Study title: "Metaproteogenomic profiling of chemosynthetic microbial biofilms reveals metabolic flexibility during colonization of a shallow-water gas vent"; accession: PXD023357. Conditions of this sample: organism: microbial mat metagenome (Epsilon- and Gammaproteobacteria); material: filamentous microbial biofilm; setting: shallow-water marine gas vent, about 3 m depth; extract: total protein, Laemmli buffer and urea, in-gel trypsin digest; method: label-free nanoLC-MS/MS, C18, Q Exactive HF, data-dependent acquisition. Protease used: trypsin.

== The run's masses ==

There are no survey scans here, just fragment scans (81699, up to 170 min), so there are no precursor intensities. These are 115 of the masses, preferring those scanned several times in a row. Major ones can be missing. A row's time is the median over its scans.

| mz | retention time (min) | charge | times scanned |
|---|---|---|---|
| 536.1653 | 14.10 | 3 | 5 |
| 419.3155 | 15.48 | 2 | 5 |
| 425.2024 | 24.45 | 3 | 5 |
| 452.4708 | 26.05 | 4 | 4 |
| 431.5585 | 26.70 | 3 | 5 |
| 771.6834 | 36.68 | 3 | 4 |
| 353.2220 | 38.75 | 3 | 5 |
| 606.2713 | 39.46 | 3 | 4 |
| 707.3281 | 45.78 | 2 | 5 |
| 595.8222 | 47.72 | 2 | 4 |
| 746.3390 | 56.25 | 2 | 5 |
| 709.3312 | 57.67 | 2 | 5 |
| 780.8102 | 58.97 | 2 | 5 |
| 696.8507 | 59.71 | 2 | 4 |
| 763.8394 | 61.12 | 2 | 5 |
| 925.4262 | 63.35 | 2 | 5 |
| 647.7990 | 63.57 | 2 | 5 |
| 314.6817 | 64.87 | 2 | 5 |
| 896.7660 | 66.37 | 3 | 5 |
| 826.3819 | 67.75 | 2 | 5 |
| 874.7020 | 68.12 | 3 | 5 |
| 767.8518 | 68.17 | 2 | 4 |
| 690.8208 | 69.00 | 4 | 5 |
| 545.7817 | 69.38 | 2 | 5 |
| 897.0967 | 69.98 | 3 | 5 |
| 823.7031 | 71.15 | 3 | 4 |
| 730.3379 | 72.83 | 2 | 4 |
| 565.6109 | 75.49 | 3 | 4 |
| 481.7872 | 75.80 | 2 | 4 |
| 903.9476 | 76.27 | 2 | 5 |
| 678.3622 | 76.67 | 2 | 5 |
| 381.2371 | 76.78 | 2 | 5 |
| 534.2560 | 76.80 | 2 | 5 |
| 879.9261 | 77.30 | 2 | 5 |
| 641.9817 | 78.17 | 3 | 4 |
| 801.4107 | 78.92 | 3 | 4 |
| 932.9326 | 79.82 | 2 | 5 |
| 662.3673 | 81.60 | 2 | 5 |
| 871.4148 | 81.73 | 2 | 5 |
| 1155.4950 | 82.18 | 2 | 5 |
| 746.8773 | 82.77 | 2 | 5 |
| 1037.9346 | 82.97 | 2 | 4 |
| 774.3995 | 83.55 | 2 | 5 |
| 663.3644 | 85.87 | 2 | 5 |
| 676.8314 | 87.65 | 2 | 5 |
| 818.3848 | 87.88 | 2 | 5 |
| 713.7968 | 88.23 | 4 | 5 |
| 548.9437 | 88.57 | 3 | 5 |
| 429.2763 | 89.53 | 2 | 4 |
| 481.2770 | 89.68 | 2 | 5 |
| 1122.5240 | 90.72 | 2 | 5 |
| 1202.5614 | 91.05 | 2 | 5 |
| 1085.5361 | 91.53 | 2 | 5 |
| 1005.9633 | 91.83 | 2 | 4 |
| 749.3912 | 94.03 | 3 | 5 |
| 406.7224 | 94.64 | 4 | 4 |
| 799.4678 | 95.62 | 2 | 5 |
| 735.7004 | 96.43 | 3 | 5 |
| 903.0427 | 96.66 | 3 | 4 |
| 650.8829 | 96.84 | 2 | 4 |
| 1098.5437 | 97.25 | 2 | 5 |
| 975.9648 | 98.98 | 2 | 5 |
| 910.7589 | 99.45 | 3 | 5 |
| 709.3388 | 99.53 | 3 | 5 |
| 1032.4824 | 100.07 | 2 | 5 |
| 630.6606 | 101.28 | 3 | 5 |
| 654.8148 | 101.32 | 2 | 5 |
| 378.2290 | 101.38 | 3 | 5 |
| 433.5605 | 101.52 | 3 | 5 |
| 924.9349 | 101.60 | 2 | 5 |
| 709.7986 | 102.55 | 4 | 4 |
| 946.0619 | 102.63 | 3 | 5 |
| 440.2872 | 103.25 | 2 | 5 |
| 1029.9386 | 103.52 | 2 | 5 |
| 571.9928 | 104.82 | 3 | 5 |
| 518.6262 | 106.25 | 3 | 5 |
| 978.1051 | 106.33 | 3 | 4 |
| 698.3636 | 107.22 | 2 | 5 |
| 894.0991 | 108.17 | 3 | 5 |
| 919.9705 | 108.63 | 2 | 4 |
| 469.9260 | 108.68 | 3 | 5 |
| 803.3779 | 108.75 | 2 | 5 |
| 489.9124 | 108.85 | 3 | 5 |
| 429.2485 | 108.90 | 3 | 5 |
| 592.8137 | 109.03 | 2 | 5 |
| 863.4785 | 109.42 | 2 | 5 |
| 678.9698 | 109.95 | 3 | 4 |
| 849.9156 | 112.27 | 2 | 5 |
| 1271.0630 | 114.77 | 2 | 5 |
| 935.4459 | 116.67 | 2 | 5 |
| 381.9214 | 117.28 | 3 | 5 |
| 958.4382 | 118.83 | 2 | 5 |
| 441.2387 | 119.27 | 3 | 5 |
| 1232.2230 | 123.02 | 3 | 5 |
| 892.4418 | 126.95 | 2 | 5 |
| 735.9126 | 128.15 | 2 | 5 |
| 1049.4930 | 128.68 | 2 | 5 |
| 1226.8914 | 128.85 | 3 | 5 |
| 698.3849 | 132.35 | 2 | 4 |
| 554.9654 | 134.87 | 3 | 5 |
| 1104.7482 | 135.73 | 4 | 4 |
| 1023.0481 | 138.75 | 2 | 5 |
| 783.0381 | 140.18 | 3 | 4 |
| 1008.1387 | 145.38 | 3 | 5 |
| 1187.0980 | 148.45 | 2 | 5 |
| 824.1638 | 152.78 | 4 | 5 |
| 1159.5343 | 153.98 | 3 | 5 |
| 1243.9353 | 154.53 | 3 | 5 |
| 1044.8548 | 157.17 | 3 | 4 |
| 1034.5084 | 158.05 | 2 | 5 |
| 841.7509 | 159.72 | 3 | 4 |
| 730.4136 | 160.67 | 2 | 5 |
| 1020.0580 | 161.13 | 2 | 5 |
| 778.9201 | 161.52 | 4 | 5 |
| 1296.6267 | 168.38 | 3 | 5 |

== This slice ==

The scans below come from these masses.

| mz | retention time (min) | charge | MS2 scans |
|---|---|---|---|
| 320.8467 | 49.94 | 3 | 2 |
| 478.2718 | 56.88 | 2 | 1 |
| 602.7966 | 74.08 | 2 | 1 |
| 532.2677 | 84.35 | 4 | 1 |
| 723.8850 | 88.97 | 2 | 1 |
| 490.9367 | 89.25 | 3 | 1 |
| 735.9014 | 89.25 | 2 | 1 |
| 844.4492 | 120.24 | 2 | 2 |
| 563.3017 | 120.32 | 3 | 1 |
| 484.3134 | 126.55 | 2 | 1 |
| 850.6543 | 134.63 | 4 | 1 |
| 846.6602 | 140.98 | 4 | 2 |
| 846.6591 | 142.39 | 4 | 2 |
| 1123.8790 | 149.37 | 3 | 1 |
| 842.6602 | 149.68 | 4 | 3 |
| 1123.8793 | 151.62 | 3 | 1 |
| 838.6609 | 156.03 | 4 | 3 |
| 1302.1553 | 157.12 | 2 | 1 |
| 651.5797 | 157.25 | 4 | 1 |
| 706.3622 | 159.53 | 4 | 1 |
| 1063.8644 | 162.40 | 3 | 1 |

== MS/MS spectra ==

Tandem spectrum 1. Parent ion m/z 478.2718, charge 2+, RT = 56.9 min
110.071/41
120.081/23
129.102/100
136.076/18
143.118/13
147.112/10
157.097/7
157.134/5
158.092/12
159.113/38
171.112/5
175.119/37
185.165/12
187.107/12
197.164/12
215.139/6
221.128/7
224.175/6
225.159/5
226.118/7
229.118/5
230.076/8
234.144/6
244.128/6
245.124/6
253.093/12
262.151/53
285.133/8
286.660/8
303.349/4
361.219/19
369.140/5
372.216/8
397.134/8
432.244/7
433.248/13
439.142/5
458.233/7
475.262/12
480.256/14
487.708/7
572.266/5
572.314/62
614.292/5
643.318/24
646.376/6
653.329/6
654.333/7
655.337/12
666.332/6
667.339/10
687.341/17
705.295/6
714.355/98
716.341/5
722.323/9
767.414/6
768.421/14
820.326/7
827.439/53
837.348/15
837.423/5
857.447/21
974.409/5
What each peak is: 714.355 = y6 | 827.439 = y7 | 175.119 = y1 | 643.318 = y5 | 120.081 = imm(F) | 136.076 = imm(Y) | 480.256 = y4 | 158.092 = y1-NH3 | 224.175 = b2-H2O | 225.159 = b2-NH3
Candidate: KLAYFTGR
Confidence: 99%
Also possible: none found

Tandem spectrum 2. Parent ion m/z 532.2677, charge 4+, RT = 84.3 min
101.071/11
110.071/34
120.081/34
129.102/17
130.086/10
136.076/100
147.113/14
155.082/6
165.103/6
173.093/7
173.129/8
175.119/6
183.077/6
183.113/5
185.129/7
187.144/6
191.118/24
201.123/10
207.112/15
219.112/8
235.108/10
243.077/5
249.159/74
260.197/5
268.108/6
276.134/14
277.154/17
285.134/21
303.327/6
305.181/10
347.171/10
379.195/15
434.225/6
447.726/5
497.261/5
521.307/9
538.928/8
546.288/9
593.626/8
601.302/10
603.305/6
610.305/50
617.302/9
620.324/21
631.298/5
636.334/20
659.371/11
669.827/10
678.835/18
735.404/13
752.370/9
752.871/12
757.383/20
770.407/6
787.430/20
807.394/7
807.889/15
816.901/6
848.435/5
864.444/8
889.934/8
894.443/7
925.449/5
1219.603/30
What each peak is: 136.076 = imm(Y) | 249.159 = a2 | 610.305 = y11^2+ | 110.071 = imm(H) | 120.081 = imm(F) | 1219.603 = y11 | 191.118 = internal AF-CO | 620.324 = y6 | 285.134 = internal FH | 757.383 = y7 | 678.835 = y12^2+ | 277.154 = b2 | 129.102 = y1-H2O | 379.195 = y7^2+ | 807.889 = y14-NH3^2+ | 207.112 = internal YA-CO | 147.113 = y1 | 276.134 = internal FQ | 752.871 = y13^2+ isotope | 101.071 = imm(Q) | 305.181 = y3 | 669.827 = y12-H2O^2+ | 130.086 = y1-NH3 | 235.108 = internal YA | 347.171 = internal AFQ | 601.302 = y11-H2O^2+ | 617.302 = y16^3+ | 752.370 = y13^2+ | 219.112 = internal AF | 889.934 = y15^2+ | 593.626 = y15^3+ | 894.443 = y8 | 807.394 = y14-H2O^2+ | 434.225 = y4 | 925.449 = y16^2+ | 447.726 = y8^2+ | 497.261 = y9^2+
Candidate: LYAFQFHPEVHHSVEGTK
Confidence: 99%
Also possible: none found

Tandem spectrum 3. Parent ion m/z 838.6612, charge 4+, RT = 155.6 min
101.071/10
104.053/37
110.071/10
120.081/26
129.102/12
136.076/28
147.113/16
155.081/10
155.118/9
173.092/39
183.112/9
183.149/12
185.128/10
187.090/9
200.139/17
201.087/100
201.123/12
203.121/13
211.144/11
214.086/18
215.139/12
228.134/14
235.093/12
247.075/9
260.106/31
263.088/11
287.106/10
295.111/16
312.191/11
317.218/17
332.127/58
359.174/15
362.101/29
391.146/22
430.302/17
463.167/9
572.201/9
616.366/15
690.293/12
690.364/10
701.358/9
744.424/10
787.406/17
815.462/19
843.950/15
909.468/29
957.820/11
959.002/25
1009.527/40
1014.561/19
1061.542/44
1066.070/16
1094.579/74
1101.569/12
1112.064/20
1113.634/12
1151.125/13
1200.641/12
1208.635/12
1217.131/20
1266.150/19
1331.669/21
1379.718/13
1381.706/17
What each peak is: 201.087 = b2 | 1094.579 = y21^2+ | 332.127 = b3 | 1009.527 = y19^2+ | 173.092 = a2 | 104.053 = imm(M) | 260.106 = internal MQ | 909.468 = y17^2+ | 362.101 = internal MDD | 959.002 = y18^2+ | 391.146 = internal MMQ | 1331.669 = y25^2+ | 815.462 = y8 | 1014.561 = y10 | 1266.150 = y24^2+ | 430.302 = y4 | 200.139 = internal QV-CO | 787.406 = y15^2+ | 317.218 = y3 | 147.113 = y1 | 1066.070 = y20^2+ | 616.366 = y6 | 359.174 = internal MQV | 843.950 = y16^2+ | 228.134 = internal QV | 1379.718 = y13 | 1151.125 = y22^2+ | 235.093 = internal MM-CO | 129.102 = y1-H2O | 690.293 = b6 | 1208.635 = y23^2+ | 201.123 = internal TV | 1113.634 = y11 | 215.139 = internal LT | 263.088 = internal MM | 744.424 = y7 | 110.071 = imm(H) | 690.364 = y13^2+ | 101.071 = imm(Q) | 247.075 = internal MD | 183.112 = internal TV-H2O | 463.167 = b4
Candidate: AEMMQVMDDIGLTVMLGHHEVAQAQGEIGIK
Confidence: 99%
Also possible: none found

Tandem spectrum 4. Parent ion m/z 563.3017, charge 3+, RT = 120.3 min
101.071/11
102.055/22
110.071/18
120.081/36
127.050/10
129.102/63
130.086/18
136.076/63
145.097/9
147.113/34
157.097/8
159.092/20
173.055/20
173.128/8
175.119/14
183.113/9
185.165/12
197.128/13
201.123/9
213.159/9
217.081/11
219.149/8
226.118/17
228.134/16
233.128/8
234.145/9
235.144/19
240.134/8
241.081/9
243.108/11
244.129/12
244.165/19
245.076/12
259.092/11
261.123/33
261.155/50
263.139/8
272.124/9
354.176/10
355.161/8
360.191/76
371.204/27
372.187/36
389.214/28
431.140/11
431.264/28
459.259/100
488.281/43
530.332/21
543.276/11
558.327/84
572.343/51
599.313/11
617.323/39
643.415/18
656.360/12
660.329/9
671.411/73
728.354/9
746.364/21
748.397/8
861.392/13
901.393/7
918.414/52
What each peak is: 459.259 = b4 | 558.327 = b5 | 360.191 = b3 | 671.411 = b6 | 136.076 = imm(Y) | 129.102 = y1-H2O | 918.414 = y8 | 572.343 = internal PYVVI | 261.155 = y2 | 488.281 = y4 | 617.323 = y5 | 372.187 = y3-NH3 | 147.113 = y1 | 261.123 = internal PY | 431.264 = a4 | 389.214 = y3 | 371.204 = y3-H2O | 102.055 = imm(E) | 746.364 = y6 | 530.332 = a5 | 173.055 = internal GD | 235.144 = internal YV-CO | 643.415 = a6 | 130.086 = y1-NH3 | 228.134 = internal VQ | 861.392 = y7 | 197.128 = b2 | 244.129 = y2-NH3 | 245.076 = internal DE | 185.165 = internal VI-CO | 101.071 = imm(Q) | 259.092 = internal EE | 243.108 = internal QN | 217.081 = internal DE-CO | 431.140 = internal GDEE | 599.313 = y5-H2O | 272.124 = internal VGD | 728.354 = y6-H2O | 213.159 = internal VI | 241.081 = internal EE-H2O | 157.097 = internal VG | 233.128 = internal PY-CO | 263.139 = internal YV | 901.393 = y8-NH3
Candidate: VPYVVIVGDEEVQNK
Confidence: 99%
Also possible: none found

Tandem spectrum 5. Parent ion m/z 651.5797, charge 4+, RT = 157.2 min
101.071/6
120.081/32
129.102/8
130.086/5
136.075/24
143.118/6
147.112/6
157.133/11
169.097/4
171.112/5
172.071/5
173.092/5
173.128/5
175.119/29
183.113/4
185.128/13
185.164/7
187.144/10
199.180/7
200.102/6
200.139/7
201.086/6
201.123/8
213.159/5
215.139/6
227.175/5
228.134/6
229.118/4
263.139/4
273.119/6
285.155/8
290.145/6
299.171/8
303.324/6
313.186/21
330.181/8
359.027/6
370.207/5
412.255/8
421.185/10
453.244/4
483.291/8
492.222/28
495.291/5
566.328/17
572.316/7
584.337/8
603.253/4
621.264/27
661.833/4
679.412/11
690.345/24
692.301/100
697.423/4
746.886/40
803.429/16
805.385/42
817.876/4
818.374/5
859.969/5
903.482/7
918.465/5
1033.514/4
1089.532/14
What each peak is: 692.301 = y6 | 805.385 = y7 | 175.119 = y1 | 492.222 = y4 | 621.264 = y5 | 313.186 = b3 | 566.328 = b6-H2O | 1089.532 = y10 | 185.128 = b2 | 157.133 = a2 | 679.412 = b7-H2O | 187.144 = internal TI-CO | 421.185 = y3 | 285.155 = internal IGN | 201.123 = internal IS | 584.337 = b6 | 412.255 = b4 | 299.171 = internal AQV | 483.291 = b5 | 200.139 = internal QV-CO | 199.180 = internal LI-CO | 273.119 = y2-NH3 | 101.071 = imm(Q) | 228.134 = internal QV | 143.118 = internal VA-CO | 215.139 = internal TI | 200.102 = internal AQ | 290.145 = y2 | 201.086 = internal AE | 173.128 = internal IS-CO | 173.092 = internal AT | 370.207 = internal AQVA | 172.071 = internal GN | 227.175 = internal LI | 918.465 = y8 | 171.112 = internal VA | 183.113 = internal IS-H2O | 603.253 = y5-H2O | 697.423 = b7
Candidate: IAQVATISANSDETIGNLIAEAMDR
Confidence: 99%
Also possible: none found

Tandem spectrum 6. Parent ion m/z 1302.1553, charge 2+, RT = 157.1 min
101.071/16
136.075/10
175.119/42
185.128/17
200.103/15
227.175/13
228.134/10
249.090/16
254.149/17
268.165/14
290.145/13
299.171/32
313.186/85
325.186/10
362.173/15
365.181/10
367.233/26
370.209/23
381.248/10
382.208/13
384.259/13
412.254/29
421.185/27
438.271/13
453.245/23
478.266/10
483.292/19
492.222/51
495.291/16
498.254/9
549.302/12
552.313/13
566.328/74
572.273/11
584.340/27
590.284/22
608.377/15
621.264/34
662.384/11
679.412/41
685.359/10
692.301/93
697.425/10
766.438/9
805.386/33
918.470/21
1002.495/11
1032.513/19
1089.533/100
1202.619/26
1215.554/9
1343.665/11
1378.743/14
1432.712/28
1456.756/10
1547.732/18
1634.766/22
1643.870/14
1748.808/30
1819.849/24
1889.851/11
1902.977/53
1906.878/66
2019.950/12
The same neutral mass as scan 5, in a different charge state and at about the same time. The peaks in common include that scan's y2, y3, y4, y5, y6, y7, y8 and y10.
What each peak is: 1089.533 = y10 | 692.301 = y6 | 313.186 = b3 | 566.328 = b6-H2O | 1906.878 = y18 | 492.222 = y4 | 175.119 = y1 | 679.412 = b7-H2O | 621.264 = y5 | 805.386 = y7 | 299.171 = internal AQV | 1748.808 = y16 | 412.254 = b4 | 1432.712 = y13 | 421.185 = y3 | 584.340 = b6 | 1202.619 = y11 | 1819.849 = y17 | 370.209 = internal AQVA | 1634.766 = y15 | 918.470 = y8 | 483.292 = b5 | 1032.513 = y9 | 1547.732 = y14 | 185.128 = b2 | 101.071 = imm(Q) | 200.103 = internal AQ | 384.259 = a4 | 290.145 = y2 | 227.175 = internal LI | 2019.950 = y19 | 1889.851 = y18-NH3 | 697.425 = b7 | 228.134 = internal QV | 766.438 = b8-H2O
Candidate: IAQVATISANSDETIGNLIAEAMDR
Confidence: 99%
Also possible: none found

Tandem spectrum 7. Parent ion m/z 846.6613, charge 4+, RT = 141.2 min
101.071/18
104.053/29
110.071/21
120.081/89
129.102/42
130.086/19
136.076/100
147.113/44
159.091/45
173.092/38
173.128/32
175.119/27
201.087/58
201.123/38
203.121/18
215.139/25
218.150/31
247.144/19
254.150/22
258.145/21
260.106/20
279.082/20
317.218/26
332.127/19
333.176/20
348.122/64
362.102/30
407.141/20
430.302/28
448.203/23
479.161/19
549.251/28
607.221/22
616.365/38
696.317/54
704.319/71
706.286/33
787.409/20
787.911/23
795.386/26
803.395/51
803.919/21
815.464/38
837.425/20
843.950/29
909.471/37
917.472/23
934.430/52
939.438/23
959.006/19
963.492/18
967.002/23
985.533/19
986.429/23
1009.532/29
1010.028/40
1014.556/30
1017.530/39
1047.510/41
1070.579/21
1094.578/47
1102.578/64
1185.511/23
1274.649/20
What each peak is: 348.122 = b3 | 201.087 = b2 | 1094.578 = y21^2+ | 147.113 = y1 | 129.102 = y1-H2O | 1010.028 = y19^2+ isotope | 815.464 = y8 | 173.092 = a2 | 616.365 = y6 | 909.471 = y17^2+ | 706.286 = b6 | 1014.556 = y10 | 1009.532 = y19^2+ | 843.950 = y16^2+ | 104.053 = imm(M) | 430.302 = y4 | 317.218 = y3 | 787.911 = y15^2+ isotope | 607.221 = b5 | 110.071 = imm(H) | 787.409 = y15^2+ | 407.141 = internal M(+15.99)MQ | 959.006 = y18^2+ | 479.161 = b4 | 130.086 = y1-NH3 | 101.071 = imm(Q)
Candidate: AEM(+15.99)MQVM(+15.99)DDIGLTVMLGHHEVAQAQGEIGIK
Confidence: 35%
Also possible: AEMM(+15.99)QVM(+15.99)DDIGLTVMLGHHEVAQAQGEIGIK (25%); AEM(+15.99)MQVMDDIGLTVM(+15.99)LGHHEVAQAQGEIGIK (20%); AEMM(+15.99)QVMDDIGLTVM(+15.99)LGHHEVAQAQGEIGIK (15%)

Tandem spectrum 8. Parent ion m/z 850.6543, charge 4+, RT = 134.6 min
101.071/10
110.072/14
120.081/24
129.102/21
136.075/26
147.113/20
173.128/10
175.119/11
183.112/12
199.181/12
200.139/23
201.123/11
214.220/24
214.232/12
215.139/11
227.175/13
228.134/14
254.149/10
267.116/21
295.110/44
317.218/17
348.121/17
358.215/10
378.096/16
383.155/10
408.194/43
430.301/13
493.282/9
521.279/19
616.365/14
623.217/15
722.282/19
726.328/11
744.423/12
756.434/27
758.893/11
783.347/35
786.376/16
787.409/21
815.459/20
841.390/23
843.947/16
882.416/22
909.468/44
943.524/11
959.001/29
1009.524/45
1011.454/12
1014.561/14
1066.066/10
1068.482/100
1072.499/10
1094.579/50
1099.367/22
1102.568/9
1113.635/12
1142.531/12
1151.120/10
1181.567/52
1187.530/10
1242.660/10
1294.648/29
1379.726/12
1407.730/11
What each peak is: 1094.579 = y21^2+ | 1009.524 = y19^2+ | 909.468 = y17^2+ | 959.001 = y18^2+ | 1099.367 = b9 | 787.409 = y15^2+ | 129.102 = y1-H2O | 815.459 = y8 | 147.113 = y1 | 722.282 = b6 | 317.218 = y3 | 378.096 = internal M(+15.99)DD | 843.947 = y16^2+ | 623.217 = b5 | 110.072 = imm(H) | 616.365 = y6 | 1014.561 = y10 | 430.301 = y4 | 1379.726 = y13 | 744.423 = y7 | 758.893 = y14^2+ | 943.524 = y9 | 1242.660 = y12 | 1066.066 = y20^2+ | 101.071 = imm(Q) | 1151.120 = y22^2+
Candidate: AEMM(+31.99)QVM(+15.99)DDIGLTVMLGHHEVAQAQGEIGIK
Confidence: 50%
Also possible: AEM(+31.99)MQVM(+15.99)DDIGLTVMLGHHEVAQAQGEIGIK (40%)

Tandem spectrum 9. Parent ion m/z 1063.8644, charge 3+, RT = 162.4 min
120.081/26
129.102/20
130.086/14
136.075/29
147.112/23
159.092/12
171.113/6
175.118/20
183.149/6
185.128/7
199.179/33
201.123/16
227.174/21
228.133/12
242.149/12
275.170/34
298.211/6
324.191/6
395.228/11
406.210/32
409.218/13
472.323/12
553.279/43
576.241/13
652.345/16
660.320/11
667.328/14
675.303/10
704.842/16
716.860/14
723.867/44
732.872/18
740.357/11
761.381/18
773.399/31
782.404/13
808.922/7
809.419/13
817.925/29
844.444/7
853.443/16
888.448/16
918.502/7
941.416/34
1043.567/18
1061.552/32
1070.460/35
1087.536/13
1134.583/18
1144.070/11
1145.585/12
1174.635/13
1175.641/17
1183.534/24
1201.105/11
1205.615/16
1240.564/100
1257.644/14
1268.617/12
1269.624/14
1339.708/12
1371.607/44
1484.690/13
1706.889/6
What each peak is: 1240.564 = y11 | 723.867 = b16-H2O^2+ | 1371.607 = y12 | 553.279 = y5 | 1070.460 = y9 | 275.170 = y3 | 941.416 = y8 | 199.179 = a2 | 406.210 = y4 | 773.399 = b17-H2O^2+ | 817.925 = b18^2+ | 120.081 = imm(F) | 1183.534 = y10 | 147.112 = y1 | 227.174 = b2 | 129.102 = y1-H2O | 732.872 = b16^2+ | 1134.583 = b12 | 853.443 = b19^2+ | 1205.615 = b13 | 652.345 = y6 | 201.123 = y2-NH3 | 1269.624 = b26^2+ | 130.086 = y1-NH3 | 782.404 = b17^2+ | 1484.690 = y13 | 809.419 = b18-NH3^2+ | 242.149 = internal VAA | 228.133 = internal GVA | 844.444 = b19-H2O^2+ | 185.128 = internal IA | 808.922 = b18-H2O^2+ | 171.113 = internal VA | 298.211 = b3
Candidate: IIAETGAGQHGVASATVAALMGLEC(+57.02)EVFMGAK
Confidence: 99%
Also possible: none found

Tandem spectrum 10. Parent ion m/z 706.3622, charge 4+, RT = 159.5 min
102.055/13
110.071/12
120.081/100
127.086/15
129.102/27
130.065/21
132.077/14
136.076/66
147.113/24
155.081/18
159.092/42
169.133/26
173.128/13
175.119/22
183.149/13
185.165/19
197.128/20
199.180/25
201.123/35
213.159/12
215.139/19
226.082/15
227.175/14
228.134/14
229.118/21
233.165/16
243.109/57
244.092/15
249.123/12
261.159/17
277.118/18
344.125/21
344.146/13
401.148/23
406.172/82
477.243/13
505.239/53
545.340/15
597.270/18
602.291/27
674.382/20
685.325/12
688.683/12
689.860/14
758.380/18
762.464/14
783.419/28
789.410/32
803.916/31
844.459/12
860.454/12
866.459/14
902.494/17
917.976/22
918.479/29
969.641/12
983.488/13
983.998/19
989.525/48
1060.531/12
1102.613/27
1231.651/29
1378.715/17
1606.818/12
What each peak is: 120.081 = imm(F) | 136.076 = imm(Y) | 989.525 = y8 | 789.410 = y6 | 803.916 = y13^2+ | 918.479 = y15^2+ isotope | 1231.651 = y10 | 1102.613 = y9 | 129.102 = y1-H2O | 147.113 = y1 | 401.148 = internal GPMD | 917.976 = y15^2+ | 344.125 = internal PMD | 674.382 = y5 | 983.998 = y16^2+ isotope | 597.270 = internal PVGPMD | 902.494 = y7 | 1378.715 = y11 | 545.340 = y4 | 689.860 = y11^2+ | 102.055 = imm(E) | 983.488 = y16^2+ | 344.146 = internal DID | 685.325 = internal PMDIDL | 860.454 = y14^2+ | 1060.531 = y18^2+ | 1606.818 = y13
Candidate: N(+0.98)KYVPVGPMDIDLFELSLDEIREK at M+1
Confidence: 85%
Also possible: NKYVPVGPMDIDLFELSLDEIREK at M+2 (5%)

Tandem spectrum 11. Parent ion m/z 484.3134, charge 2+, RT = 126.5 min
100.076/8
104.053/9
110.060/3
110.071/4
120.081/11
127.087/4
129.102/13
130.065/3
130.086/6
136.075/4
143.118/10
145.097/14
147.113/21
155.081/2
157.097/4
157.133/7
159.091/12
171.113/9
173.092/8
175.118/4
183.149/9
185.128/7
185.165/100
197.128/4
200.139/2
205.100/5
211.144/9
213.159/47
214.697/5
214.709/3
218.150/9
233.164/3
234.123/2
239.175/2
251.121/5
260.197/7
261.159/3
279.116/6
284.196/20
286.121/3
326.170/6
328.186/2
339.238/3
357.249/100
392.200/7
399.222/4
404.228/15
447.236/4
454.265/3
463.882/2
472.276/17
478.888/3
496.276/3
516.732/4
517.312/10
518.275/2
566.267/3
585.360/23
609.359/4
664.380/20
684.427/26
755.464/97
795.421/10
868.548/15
What each peak is: 357.249 = y3 | 185.165 = a2 | 755.464 = y7 | 213.159 = b2 | 684.427 = y6 | 585.360 = y5 | 147.113 = y1 | 284.196 = b3 | 472.276 = y4 | 868.548 = y8 | 129.102 = y1-H2O | 143.118 = internal AV-CO | 171.113 = internal AV | 211.144 = internal PL | 183.149 = internal PL-CO | 260.197 = y2 | 157.133 = internal LA-CO | 185.128 = internal LA | 130.086 = y1-NH3 | 326.170 = internal LDP | 399.222 = internal AVLD | 339.238 = y3-H2O | 454.265 = y4-H2O | 328.186 = internal VLD
Candidate: VLAVLDPLK
Confidence: 99%
Also possible: none found

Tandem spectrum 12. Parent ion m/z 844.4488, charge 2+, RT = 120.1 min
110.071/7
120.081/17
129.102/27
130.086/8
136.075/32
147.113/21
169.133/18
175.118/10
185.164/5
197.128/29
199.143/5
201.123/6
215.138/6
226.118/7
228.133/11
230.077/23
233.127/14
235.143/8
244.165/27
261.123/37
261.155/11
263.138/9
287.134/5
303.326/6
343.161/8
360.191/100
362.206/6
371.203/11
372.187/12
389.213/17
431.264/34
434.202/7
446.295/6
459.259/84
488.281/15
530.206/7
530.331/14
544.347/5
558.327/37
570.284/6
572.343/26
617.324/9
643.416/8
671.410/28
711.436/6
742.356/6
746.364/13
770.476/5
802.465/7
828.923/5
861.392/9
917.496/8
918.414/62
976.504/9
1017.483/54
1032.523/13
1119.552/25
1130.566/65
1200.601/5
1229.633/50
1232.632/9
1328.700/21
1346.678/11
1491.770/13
Same neutral mass as scan 4, in a different charge state and at about the same time. Shared peaks include that scan's y1, y2, y3, y4, y5, y6, y7 and y8.
What each peak is: 360.191 = b3 | 459.259 = b4 | 1130.566 = y10 | 918.414 = y8 | 1017.483 = y9 | 1229.633 = y11 | 558.327 = b5 | 261.123 = internal PY | 431.264 = a4 | 136.075 = imm(Y) | 197.128 = b2 | 671.410 = b6 | 129.102 = y1-H2O | 572.343 = internal PYVVI | 1328.700 = y12 | 147.113 = y1 | 169.133 = a2 | 389.213 = y3 | 488.281 = y4 | 530.331 = a5 | 233.127 = internal PY-CO | 746.364 = y6 | 1491.770 = y13 | 372.187 = y3-NH3 | 261.155 = y2 | 228.133 = internal VQ | 371.203 = y3-H2O | 263.138 = internal YV | 617.324 = y5 | 861.392 = y7 | 235.143 = internal YV-CO | 130.086 = y1-NH3 | 643.416 = a6 | 362.206 = internal YVV | 1200.601 = b11 | 199.143 = internal VV | 770.476 = b7
Candidate: VPYVVIVGDEEVQNK
Confidence: 99%
Also possible: none found

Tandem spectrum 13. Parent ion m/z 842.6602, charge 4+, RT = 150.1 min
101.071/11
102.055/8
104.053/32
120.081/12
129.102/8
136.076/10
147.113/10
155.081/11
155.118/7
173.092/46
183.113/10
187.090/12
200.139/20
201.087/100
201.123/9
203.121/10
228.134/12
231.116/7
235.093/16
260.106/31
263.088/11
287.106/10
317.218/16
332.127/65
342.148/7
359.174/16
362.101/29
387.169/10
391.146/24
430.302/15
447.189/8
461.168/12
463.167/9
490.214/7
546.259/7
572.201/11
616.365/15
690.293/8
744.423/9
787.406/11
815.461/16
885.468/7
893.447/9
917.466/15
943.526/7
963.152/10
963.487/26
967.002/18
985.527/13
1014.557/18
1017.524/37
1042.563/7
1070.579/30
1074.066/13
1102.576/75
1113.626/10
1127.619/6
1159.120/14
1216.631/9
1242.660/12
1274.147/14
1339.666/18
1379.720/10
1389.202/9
Compared with scan 3, the neutral mass is about 16.00 Da heavier. Shared peaks include scan 3's y4, y6, y7, y8, y10, y11, y13 and y15^2+. Moved by the same mass, divided by the ion's charge: that scan's y17^2+ to 917.466, y18^2+ to 967.002, y19^2+ to 1017.524, y20^2+ to 1074.066, y21^2+ to 1102.576.
What each peak is: 201.087 = b2 | 1102.576 = y21^2+ | 332.127 = b3 | 173.092 = a2 | 1017.524 = y19^2+ | 104.053 = imm(M) | 260.106 = internal MQ | 1070.579 = y21-CH4SO^2+ | 362.101 = internal MDD | 391.146 = internal MMQ | 200.139 = internal QV-CO | 967.002 = y18^2+ | 1014.557 = y10 | 1339.666 = y25^2+ | 815.461 = y8 | 359.174 = internal MQV | 317.218 = y3 | 235.093 = internal MM-CO | 430.302 = y4 | 917.466 = y17^2+ | 616.365 = y6 | 1274.147 = y24^2+ | 1159.120 = y22^2+ | 1074.066 = y20^2+ | 985.527 = y19-CH4SO^2+ | 461.168 = internal VMDD | 1242.660 = y12 | 228.134 = internal QV | 263.088 = internal MM | 787.406 = y15^2+ | 101.071 = imm(Q) | 147.113 = y1 | 203.121 = internal VM-CO | 183.113 = internal TV-H2O | 1113.626 = y11 | 1379.720 = y13 | 201.123 = internal TV | 1216.631 = y23^2+ | 1389.202 = y26^2+ | 744.423 = y7 | 463.167 = b4 | 893.447 = y25^3+ | 129.102 = y1-H2O | 690.293 = b6 | 102.055 = imm(E) | 885.468 = y17-CH4SO^2+ | 490.214 = internal MMQV | 943.526 = y9 | 231.116 = internal VM
Candidate: AEMMQVMDDIGLTVM(+15.99)LGHHEVAQAQGEIGIK
Confidence: 99%
Also possible: none found

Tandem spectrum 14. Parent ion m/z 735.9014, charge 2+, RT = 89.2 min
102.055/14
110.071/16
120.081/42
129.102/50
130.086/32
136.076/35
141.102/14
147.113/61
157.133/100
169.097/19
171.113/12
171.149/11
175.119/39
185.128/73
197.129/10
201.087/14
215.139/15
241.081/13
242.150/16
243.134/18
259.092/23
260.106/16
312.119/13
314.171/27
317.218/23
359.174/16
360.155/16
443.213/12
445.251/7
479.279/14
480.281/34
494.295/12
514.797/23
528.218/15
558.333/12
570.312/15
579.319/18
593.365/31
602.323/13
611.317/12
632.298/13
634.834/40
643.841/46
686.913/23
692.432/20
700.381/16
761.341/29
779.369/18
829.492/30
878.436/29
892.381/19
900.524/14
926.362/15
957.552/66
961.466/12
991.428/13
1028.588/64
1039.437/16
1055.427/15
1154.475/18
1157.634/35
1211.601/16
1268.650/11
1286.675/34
What each peak is: 157.133 = a2 | 185.128 = b2 | 957.552 = y9 | 1028.588 = y10 | 147.113 = y1 | 129.102 = y1-H2O | 643.841 = y12^2+ | 634.834 = y12-H2O^2+ | 136.076 = imm(Y) | 1157.634 = y11 | 480.281 = y4 | 1286.675 = y12 | 130.086 = y1-NH3 | 593.365 = y5 | 829.492 = y7 | 878.436 = b9 | 314.171 = b3 | 259.092 = internal EE | 514.797 = y10^2+ | 317.218 = y3 | 692.432 = y6 | 779.369 = b8 | 579.319 = y11^2+ | 243.134 = internal LE | 1211.601 = b12 | 110.071 = imm(H) | 700.381 = y13^2+ | 570.312 = y11-H2O^2+ | 215.139 = internal LE-CO | 900.524 = y8 | 102.055 = imm(E) | 479.279 = y9^2+ | 201.087 = internal EA | 241.081 = internal EE-H2O | 443.213 = b4 | 171.113 = internal GI
Candidate: ALEEAGAHVIYGIK
Confidence: 99%
Also possible: none found

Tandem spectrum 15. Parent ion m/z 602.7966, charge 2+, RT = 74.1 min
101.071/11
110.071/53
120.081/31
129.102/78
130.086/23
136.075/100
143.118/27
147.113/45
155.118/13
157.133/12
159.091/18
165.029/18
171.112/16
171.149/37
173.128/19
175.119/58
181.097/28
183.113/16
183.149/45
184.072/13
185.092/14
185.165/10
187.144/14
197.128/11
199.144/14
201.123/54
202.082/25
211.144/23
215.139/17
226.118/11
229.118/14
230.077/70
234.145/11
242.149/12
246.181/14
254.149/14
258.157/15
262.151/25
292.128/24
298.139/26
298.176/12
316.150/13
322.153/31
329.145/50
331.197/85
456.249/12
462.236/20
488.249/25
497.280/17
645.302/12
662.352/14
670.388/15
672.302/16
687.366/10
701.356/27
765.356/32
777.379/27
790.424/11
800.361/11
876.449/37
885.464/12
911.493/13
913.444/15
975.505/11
What each peak is: 331.197 = y3 | 129.102 = y1-H2O | 230.077 = b2 | 329.145 = b3 | 147.113 = y1 | 876.449 = y8 | 777.379 = y7 | 298.139 = internal VDT-H2O | 202.082 = a2 | 130.086 = y1-NH3 | 462.236 = y4 | 662.352 = y6 | 316.150 = internal VDT | 234.145 = y2
Candidate: NDVVDTVMPSK
Confidence: 99%
Also possible: none found

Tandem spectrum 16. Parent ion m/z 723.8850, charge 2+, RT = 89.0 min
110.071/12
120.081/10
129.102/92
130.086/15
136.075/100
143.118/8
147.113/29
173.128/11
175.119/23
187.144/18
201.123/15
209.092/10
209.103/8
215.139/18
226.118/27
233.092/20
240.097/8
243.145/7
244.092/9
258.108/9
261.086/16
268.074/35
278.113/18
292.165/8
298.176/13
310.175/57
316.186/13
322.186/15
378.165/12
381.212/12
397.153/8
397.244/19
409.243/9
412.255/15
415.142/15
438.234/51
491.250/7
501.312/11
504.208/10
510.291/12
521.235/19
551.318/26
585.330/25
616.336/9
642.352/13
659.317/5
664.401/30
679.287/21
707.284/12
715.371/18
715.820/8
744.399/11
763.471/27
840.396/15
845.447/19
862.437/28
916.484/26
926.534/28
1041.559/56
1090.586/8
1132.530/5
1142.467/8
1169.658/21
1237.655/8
What each peak is: 136.075 = imm(Y) | 129.102 = y1-H2O | 310.175 = y2 | 1041.559 = y9 | 438.234 = y4 | 664.401 = y6 | 147.113 = y1 | 926.534 = y8 | 763.471 = y7 | 551.318 = y5 | 585.330 = y10^2+ | 1169.658 = y10 | 521.235 = b4 | 278.113 = b2 | 715.371 = parent-NH3^2+ | 261.086 = b2-NH3 | 130.086 = y1-NH3 | 642.352 = y11^2+ | 381.212 = y3 | 378.165 = internal DYV | 504.208 = b4-NH3 | 292.165 = y2-H2O | 243.145 = internal NK | 491.250 = internal DYVL
Candidate: YNKDYVLIGAYK
Confidence: 99%
Also possible: none found

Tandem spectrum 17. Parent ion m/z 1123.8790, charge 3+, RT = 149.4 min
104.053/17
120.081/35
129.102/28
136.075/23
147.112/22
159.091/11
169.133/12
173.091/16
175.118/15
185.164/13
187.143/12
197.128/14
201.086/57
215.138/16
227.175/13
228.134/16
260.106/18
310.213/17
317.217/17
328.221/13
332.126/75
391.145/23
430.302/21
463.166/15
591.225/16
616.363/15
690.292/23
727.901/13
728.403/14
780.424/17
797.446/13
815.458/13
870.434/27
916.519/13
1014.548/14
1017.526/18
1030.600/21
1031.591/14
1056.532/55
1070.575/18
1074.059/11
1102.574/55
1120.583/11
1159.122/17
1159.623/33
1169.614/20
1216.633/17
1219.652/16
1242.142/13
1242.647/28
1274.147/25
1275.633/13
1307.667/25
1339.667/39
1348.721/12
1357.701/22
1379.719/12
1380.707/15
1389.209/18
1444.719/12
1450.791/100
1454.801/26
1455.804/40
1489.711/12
What each peak is: 332.126 = b3 | 201.086 = b2 | 1102.574 = y21^2+ | 1339.667 = y25^2+ | 1159.623 = y22^2+ isotope | 1242.647 = y24-CH4SO^2+ isotope | 129.102 = y1-H2O | 1307.667 = y25-CH4SO^2+ | 1274.147 = y24^2+ | 391.145 = internal MMQ | 690.292 = b6 | 147.112 = y1 | 430.302 = y4 | 1389.209 = y26^2+ | 1017.526 = y19^2+ | 260.106 = internal MQ | 1070.575 = y21-CH4SO^2+ | 1216.633 = y23^2+ | 317.217 = y3 | 1159.122 = y22^2+ | 104.053 = imm(M) | 228.134 = internal QV | 173.091 = a2 | 591.225 = b5 | 215.138 = internal LT | 463.166 = b4 | 616.363 = y6 | 197.128 = internal LT-H2O | 1014.548 = y10 | 815.458 = y8 | 797.446 = y8-H2O | 1242.142 = y24-CH4SO^2+ | 187.143 = internal LT-CO | 1444.719 = y27-NH3^2+ | 1379.719 = y13 | 1074.059 = y20^2+
Candidate: AEMMQVMDDIGLTVM(+15.99)LGHHEVAQAQGEIGIK at M+2
Confidence: 99%
Also possible: none found

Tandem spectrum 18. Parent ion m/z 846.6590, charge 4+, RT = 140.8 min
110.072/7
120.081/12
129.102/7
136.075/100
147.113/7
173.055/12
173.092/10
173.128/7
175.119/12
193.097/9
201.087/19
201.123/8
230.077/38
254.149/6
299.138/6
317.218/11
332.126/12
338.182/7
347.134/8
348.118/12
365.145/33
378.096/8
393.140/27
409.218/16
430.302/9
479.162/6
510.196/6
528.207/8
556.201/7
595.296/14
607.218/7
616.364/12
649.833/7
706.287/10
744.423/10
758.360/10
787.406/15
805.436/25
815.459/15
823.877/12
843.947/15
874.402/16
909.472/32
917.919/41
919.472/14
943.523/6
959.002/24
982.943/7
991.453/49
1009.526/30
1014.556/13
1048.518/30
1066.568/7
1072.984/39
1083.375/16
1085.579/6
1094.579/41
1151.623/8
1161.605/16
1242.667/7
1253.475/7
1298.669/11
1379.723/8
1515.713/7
Against scan 13, this peptide measures about 16.00 Da heavier. The peaks in common include scan 13's y6, y7, y8, y9, y10, y12, y13 and y15^2+. Shifted by that mass: scan 13's b4 to 479.162, b6 to 706.287.
What each peak is: 1094.579 = y21^2+ | 909.472 = y17^2+ | 1009.526 = y19^2+ | 959.002 = y18^2+ | 201.087 = b2 | 1083.375 = b9 | 843.947 = y16^2+ | 815.459 = y8 | 787.406 = y15^2+ | 1014.556 = y10 | 332.126 = b3 | 616.364 = y6 | 317.218 = y3 | 173.092 = a2 | 744.423 = y7 | 706.287 = b6 | 430.302 = y4 | 378.096 = internal M(+15.99)DD | 1379.723 = y13 | 129.102 = y1-H2O | 147.113 = y1 | 1242.667 = y12 | 110.072 = imm(H) | 607.218 = b5 | 1253.475 = b11 | 1085.579 = y21-H2O^2+ | 943.523 = y9 | 479.162 = b4
Candidate: AEMM(+15.99)QVM(+15.99)DDIGLTVMLGHHEVAQAQGEIGIK
Confidence: 80%
Also possible: AEM(+15.99)MQVM(+15.99)DDIGLTVMLGHHEVAQAQGEIGIK (20%)

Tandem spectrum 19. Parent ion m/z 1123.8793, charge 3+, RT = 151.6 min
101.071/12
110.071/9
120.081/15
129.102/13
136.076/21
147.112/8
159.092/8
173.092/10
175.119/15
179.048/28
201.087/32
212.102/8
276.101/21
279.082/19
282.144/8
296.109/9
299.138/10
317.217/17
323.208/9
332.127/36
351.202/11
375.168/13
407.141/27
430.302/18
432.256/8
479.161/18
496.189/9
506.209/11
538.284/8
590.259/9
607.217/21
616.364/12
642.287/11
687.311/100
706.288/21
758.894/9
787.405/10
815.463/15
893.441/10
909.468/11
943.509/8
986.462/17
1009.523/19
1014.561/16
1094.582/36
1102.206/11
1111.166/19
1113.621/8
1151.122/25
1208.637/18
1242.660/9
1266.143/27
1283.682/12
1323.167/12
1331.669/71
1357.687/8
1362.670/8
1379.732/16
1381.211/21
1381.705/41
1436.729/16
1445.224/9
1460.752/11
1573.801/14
What each peak is: 1331.669 = y25^2+ | 1381.705 = y26^2+ isotope | 332.127 = b3 | 1094.582 = y21^2+ | 201.087 = b2 | 1266.143 = y24^2+ | 407.141 = internal MM(+15.99)Q | 1151.122 = y22^2+ | 706.288 = b6 | 276.101 = internal M(+15.99)Q | 607.217 = b5 | 1381.211 = y26^2+ | 1009.523 = y19^2+ | 279.082 = internal MM(+15.99) | 479.161 = b4 | 430.302 = y4 | 1208.637 = y23^2+ | 317.217 = y3 | 1014.561 = y10 | 1379.732 = y13 | 1436.729 = y27-NH3^2+ | 815.463 = y8 | 1573.801 = y15 | 375.168 = internal M(+15.99)QV | 129.102 = y1-H2O | 1323.167 = y25-NH3^2+ | 101.071 = imm(Q) | 616.364 = y6 | 506.209 = internal MM(+15.99)QV | 642.287 = b6-CH4SO | 909.468 = y17^2+ | 787.405 = y15^2+ | 173.092 = a2 | 110.071 = imm(H) | 1242.660 = y12 | 1445.224 = y27^2+ | 758.894 = y14^2+ | 943.509 = y9 | 1113.621 = y11 | 147.112 = y1
Candidate: AEMM(+15.99)QVMDDIGLTVMLGHHEVAQAQGEIGIK at M+2
Confidence: 98%
Also possible: none found

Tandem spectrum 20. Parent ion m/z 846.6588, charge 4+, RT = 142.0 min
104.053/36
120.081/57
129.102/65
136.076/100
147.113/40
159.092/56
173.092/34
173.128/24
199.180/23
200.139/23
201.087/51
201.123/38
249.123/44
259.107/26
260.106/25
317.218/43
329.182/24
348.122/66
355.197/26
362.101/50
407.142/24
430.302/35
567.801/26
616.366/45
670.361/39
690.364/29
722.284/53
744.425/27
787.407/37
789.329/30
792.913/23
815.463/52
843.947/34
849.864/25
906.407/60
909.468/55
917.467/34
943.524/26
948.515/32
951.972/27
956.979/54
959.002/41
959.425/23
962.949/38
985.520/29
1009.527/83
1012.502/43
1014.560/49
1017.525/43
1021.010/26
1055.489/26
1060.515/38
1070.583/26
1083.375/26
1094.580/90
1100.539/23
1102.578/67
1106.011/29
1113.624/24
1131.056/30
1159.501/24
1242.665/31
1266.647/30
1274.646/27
Compared with scan 13, this peptide measures about 15.99 Da heavier. Recurring here: scan 13's y6, y7, y8, y9, y10, y11, y12 and y15^2+. Shifted by that mass: that scan's b3 to 348.122.
What each peak is: 1094.580 = y21^2+ | 1009.527 = y19^2+ | 348.122 = b3 | 129.102 = y1-H2O | 909.468 = y17^2+ | 722.284 = b6 | 815.463 = y8 | 201.087 = b2 | 362.101 = internal MDD | 1014.560 = y10 | 616.366 = y6 | 317.218 = y3 | 959.002 = y18^2+ | 147.113 = y1 | 201.123 = internal TV | 787.407 = y15^2+ | 104.053 = imm(M) | 430.302 = y4 | 173.092 = a2 | 843.947 = y16^2+ | 1242.665 = y12 | 789.329 = b7-CH4SO | 690.364 = y13^2+ | 744.425 = y7 | 1083.375 = b9 | 943.524 = y9 | 1113.624 = y11 | 173.128 = internal TV-CO
Candidate: AEM(+15.99)M(+15.99)QVMDDIGLTVMLGHHEVAQAQGEIGIK
Confidence: 90%
Also possible: AEM(+15.99)MQVM(+15.99)DDIGLTVMLGHHEVAQAQGEIGIK (10%)

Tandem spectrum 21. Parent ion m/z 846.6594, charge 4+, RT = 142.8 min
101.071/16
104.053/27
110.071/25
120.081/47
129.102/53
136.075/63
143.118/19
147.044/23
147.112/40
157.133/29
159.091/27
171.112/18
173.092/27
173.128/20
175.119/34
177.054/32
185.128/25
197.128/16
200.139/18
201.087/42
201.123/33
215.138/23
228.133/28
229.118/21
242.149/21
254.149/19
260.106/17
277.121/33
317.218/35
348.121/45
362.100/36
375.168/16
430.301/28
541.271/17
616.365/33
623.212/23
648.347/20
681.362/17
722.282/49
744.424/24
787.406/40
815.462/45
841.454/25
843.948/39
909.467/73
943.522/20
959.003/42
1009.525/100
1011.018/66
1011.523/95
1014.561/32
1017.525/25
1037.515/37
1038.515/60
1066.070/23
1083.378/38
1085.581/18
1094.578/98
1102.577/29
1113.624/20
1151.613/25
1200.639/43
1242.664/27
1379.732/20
The same precursor as scan 20. Shared peaks include that scan's y11, y12, y15^2+, y16^2+, y17^2+, y18^2+, y19^2+ and y21^2+.
What each peak is: 1009.525 = y19^2+ | 1094.578 = y21^2+ | 909.467 = y17^2+ | 129.102 = y1-H2O | 722.282 = b6 | 815.462 = y8 | 348.121 = b3 | 959.003 = y18^2+ | 201.087 = b2 | 787.406 = y15^2+ | 147.112 = y1 | 843.948 = y16^2+ | 1083.378 = b9 | 362.100 = internal MDD | 317.218 = y3 | 201.123 = internal TV | 616.365 = y6 | 1014.561 = y10 | 430.301 = y4 | 228.133 = internal QV | 173.092 = a2 | 1242.664 = y12 | 104.053 = imm(M) | 110.071 = imm(H) | 744.424 = y7 | 215.138 = internal LT | 1066.070 = y20^2+ | 623.212 = b5 | 229.118 = internal DI | 1379.732 = y13 | 173.128 = internal TV-CO | 1113.624 = y11 | 943.522 = y9 | 143.118 = internal IG-CO | 1085.581 = y21-H2O^2+ | 171.112 = internal IG | 200.139 = internal QV-CO | 681.362 = y13-H2O^2+ | 197.128 = internal LT-H2O | 101.071 = imm(Q) | 375.168 = internal M(+15.99)QV
Candidate: AEM(+15.99)M(+15.99)QVMDDIGLTVMLGHHEVAQAQGEIGIK
Confidence: 98%
Also possible: none found

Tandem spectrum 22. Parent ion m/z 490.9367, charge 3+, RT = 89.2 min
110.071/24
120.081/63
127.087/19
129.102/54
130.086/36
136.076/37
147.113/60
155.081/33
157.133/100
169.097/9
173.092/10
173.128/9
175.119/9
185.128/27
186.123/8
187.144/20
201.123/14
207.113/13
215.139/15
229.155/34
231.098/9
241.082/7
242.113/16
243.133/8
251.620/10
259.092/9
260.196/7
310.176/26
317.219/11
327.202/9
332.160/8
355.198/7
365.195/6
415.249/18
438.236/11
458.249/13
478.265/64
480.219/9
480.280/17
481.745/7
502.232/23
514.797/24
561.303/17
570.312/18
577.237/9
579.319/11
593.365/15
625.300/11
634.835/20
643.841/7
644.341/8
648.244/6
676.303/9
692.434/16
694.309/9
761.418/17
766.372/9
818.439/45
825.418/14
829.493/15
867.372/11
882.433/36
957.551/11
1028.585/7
Same neutral mass as scan 14, in a different charge state and at about the same time. The peaks in common include that scan's y5, y6, y7, y9, y10, y10^2+, y11^2+ and y12^2+.
What each peak is: 157.133 = a2 | 147.113 = y1 | 129.102 = y1-H2O | 136.076 = imm(Y) | 130.086 = y1-NH3 | 185.128 = b2 | 514.797 = y10^2+ | 110.071 = imm(H) | 634.835 = y12-H2O^2+ | 570.312 = y11-H2O^2+ | 415.249 = y7^2+ | 480.280 = y4 | 692.434 = y6 | 593.365 = y5 | 829.493 = y7 | 317.219 = y3 | 957.551 = y9 | 579.319 = y11^2+ | 644.341 = y12^2+ isotope | 260.196 = y2 | 643.841 = y12^2+ | 1028.585 = y10 | 365.195 = internal GAHV
Candidate: ALEEAGAHVIYGIK
Confidence: 99%
Also possible: none found

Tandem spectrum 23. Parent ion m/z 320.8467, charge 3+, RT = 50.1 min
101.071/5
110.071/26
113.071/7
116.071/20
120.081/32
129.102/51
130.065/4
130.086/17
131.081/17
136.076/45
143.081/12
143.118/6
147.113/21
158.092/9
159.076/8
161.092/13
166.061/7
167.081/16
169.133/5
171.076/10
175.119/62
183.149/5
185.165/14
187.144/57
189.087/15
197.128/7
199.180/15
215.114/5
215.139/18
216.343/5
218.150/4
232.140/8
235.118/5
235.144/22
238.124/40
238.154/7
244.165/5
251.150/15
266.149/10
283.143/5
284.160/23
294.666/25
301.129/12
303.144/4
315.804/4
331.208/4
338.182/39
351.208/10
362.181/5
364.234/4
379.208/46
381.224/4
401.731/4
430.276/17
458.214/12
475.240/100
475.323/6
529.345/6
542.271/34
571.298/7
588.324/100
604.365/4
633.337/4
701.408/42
What each peak is: 588.324 = y4 | 475.240 = y3 | 175.119 = y1 | 187.144 = internal TL-CO | 136.076 = imm(Y) | 701.408 = y5 | 238.124 = y3^2+ | 338.182 = y2 | 110.071 = imm(H) | 294.666 = y4^2+ | 215.139 = internal TL | 131.081 = a2 | 189.087 = internal ST | 251.150 = internal IH | 161.092 = internal ST-CO | 458.214 = y3-NH3 | 301.129 = internal HY | 171.076 = internal ST-H2O | 351.208 = y5^2+ | 158.092 = y1-NH3 | 159.076 = b2 | 571.298 = y4-NH3 | 197.128 = internal TL-H2O | 401.731 = y6^2+ | 364.234 = internal LIH
Candidate: ASTLIHYR
Confidence: 99%
Also possible: none found

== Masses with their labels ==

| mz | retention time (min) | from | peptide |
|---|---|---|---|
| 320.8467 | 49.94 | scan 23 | ASTLIHYR |
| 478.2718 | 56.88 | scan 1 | KLAYFTGR |
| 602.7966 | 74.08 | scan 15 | NDVVDTVMPSK |
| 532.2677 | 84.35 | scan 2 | LYAFQFHPEVHHSVEGTK |
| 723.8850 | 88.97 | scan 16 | YNKDYVLIGAYK |
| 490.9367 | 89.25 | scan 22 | ALEEAGAHVIYGIK |
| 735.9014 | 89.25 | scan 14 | ALEEAGAHVIYGIK |
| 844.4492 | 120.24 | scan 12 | VPYVVIVGDEEVQNK |
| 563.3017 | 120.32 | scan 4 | VPYVVIVGDEEVQNK |
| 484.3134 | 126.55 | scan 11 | VLAVLDPLK |
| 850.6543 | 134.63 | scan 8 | AEMM(+31.99)QVM(+15.99)DDIGLTVMLGHHEVAQAQGEIGIK (site uncertain) |
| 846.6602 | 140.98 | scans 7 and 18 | AEMM(+15.99)QVM(+15.99)DDIGLTVMLGHHEVAQAQGEIGIK (site uncertain) |
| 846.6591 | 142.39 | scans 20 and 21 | AEM(+15.99)M(+15.99)QVMDDIGLTVMLGHHEVAQAQGEIGIK |
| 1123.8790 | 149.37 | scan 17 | AEMMQVMDDIGLTVM(+15.99)LGHHEVAQAQGEIGIK at M+2 |
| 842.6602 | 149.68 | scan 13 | AEMMQVMDDIGLTVM(+15.99)LGHHEVAQAQGEIGIK |
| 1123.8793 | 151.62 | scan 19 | AEMM(+15.99)QVMDDIGLTVMLGHHEVAQAQGEIGIK at M+2 |
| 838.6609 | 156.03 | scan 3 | AEMMQVMDDIGLTVMLGHHEVAQAQGEIGIK |
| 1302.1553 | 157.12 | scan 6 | IAQVATISANSDETIGNLIAEAMDR |
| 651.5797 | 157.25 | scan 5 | IAQVATISANSDETIGNLIAEAMDR |
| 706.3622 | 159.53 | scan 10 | N(+0.98)KYVPVGPMDIDLFELSLDEIREK at M+1 |
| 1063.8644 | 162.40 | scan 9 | IIAETGAGQHGVASATVAALMGLEC(+57.02)EVFMGAK |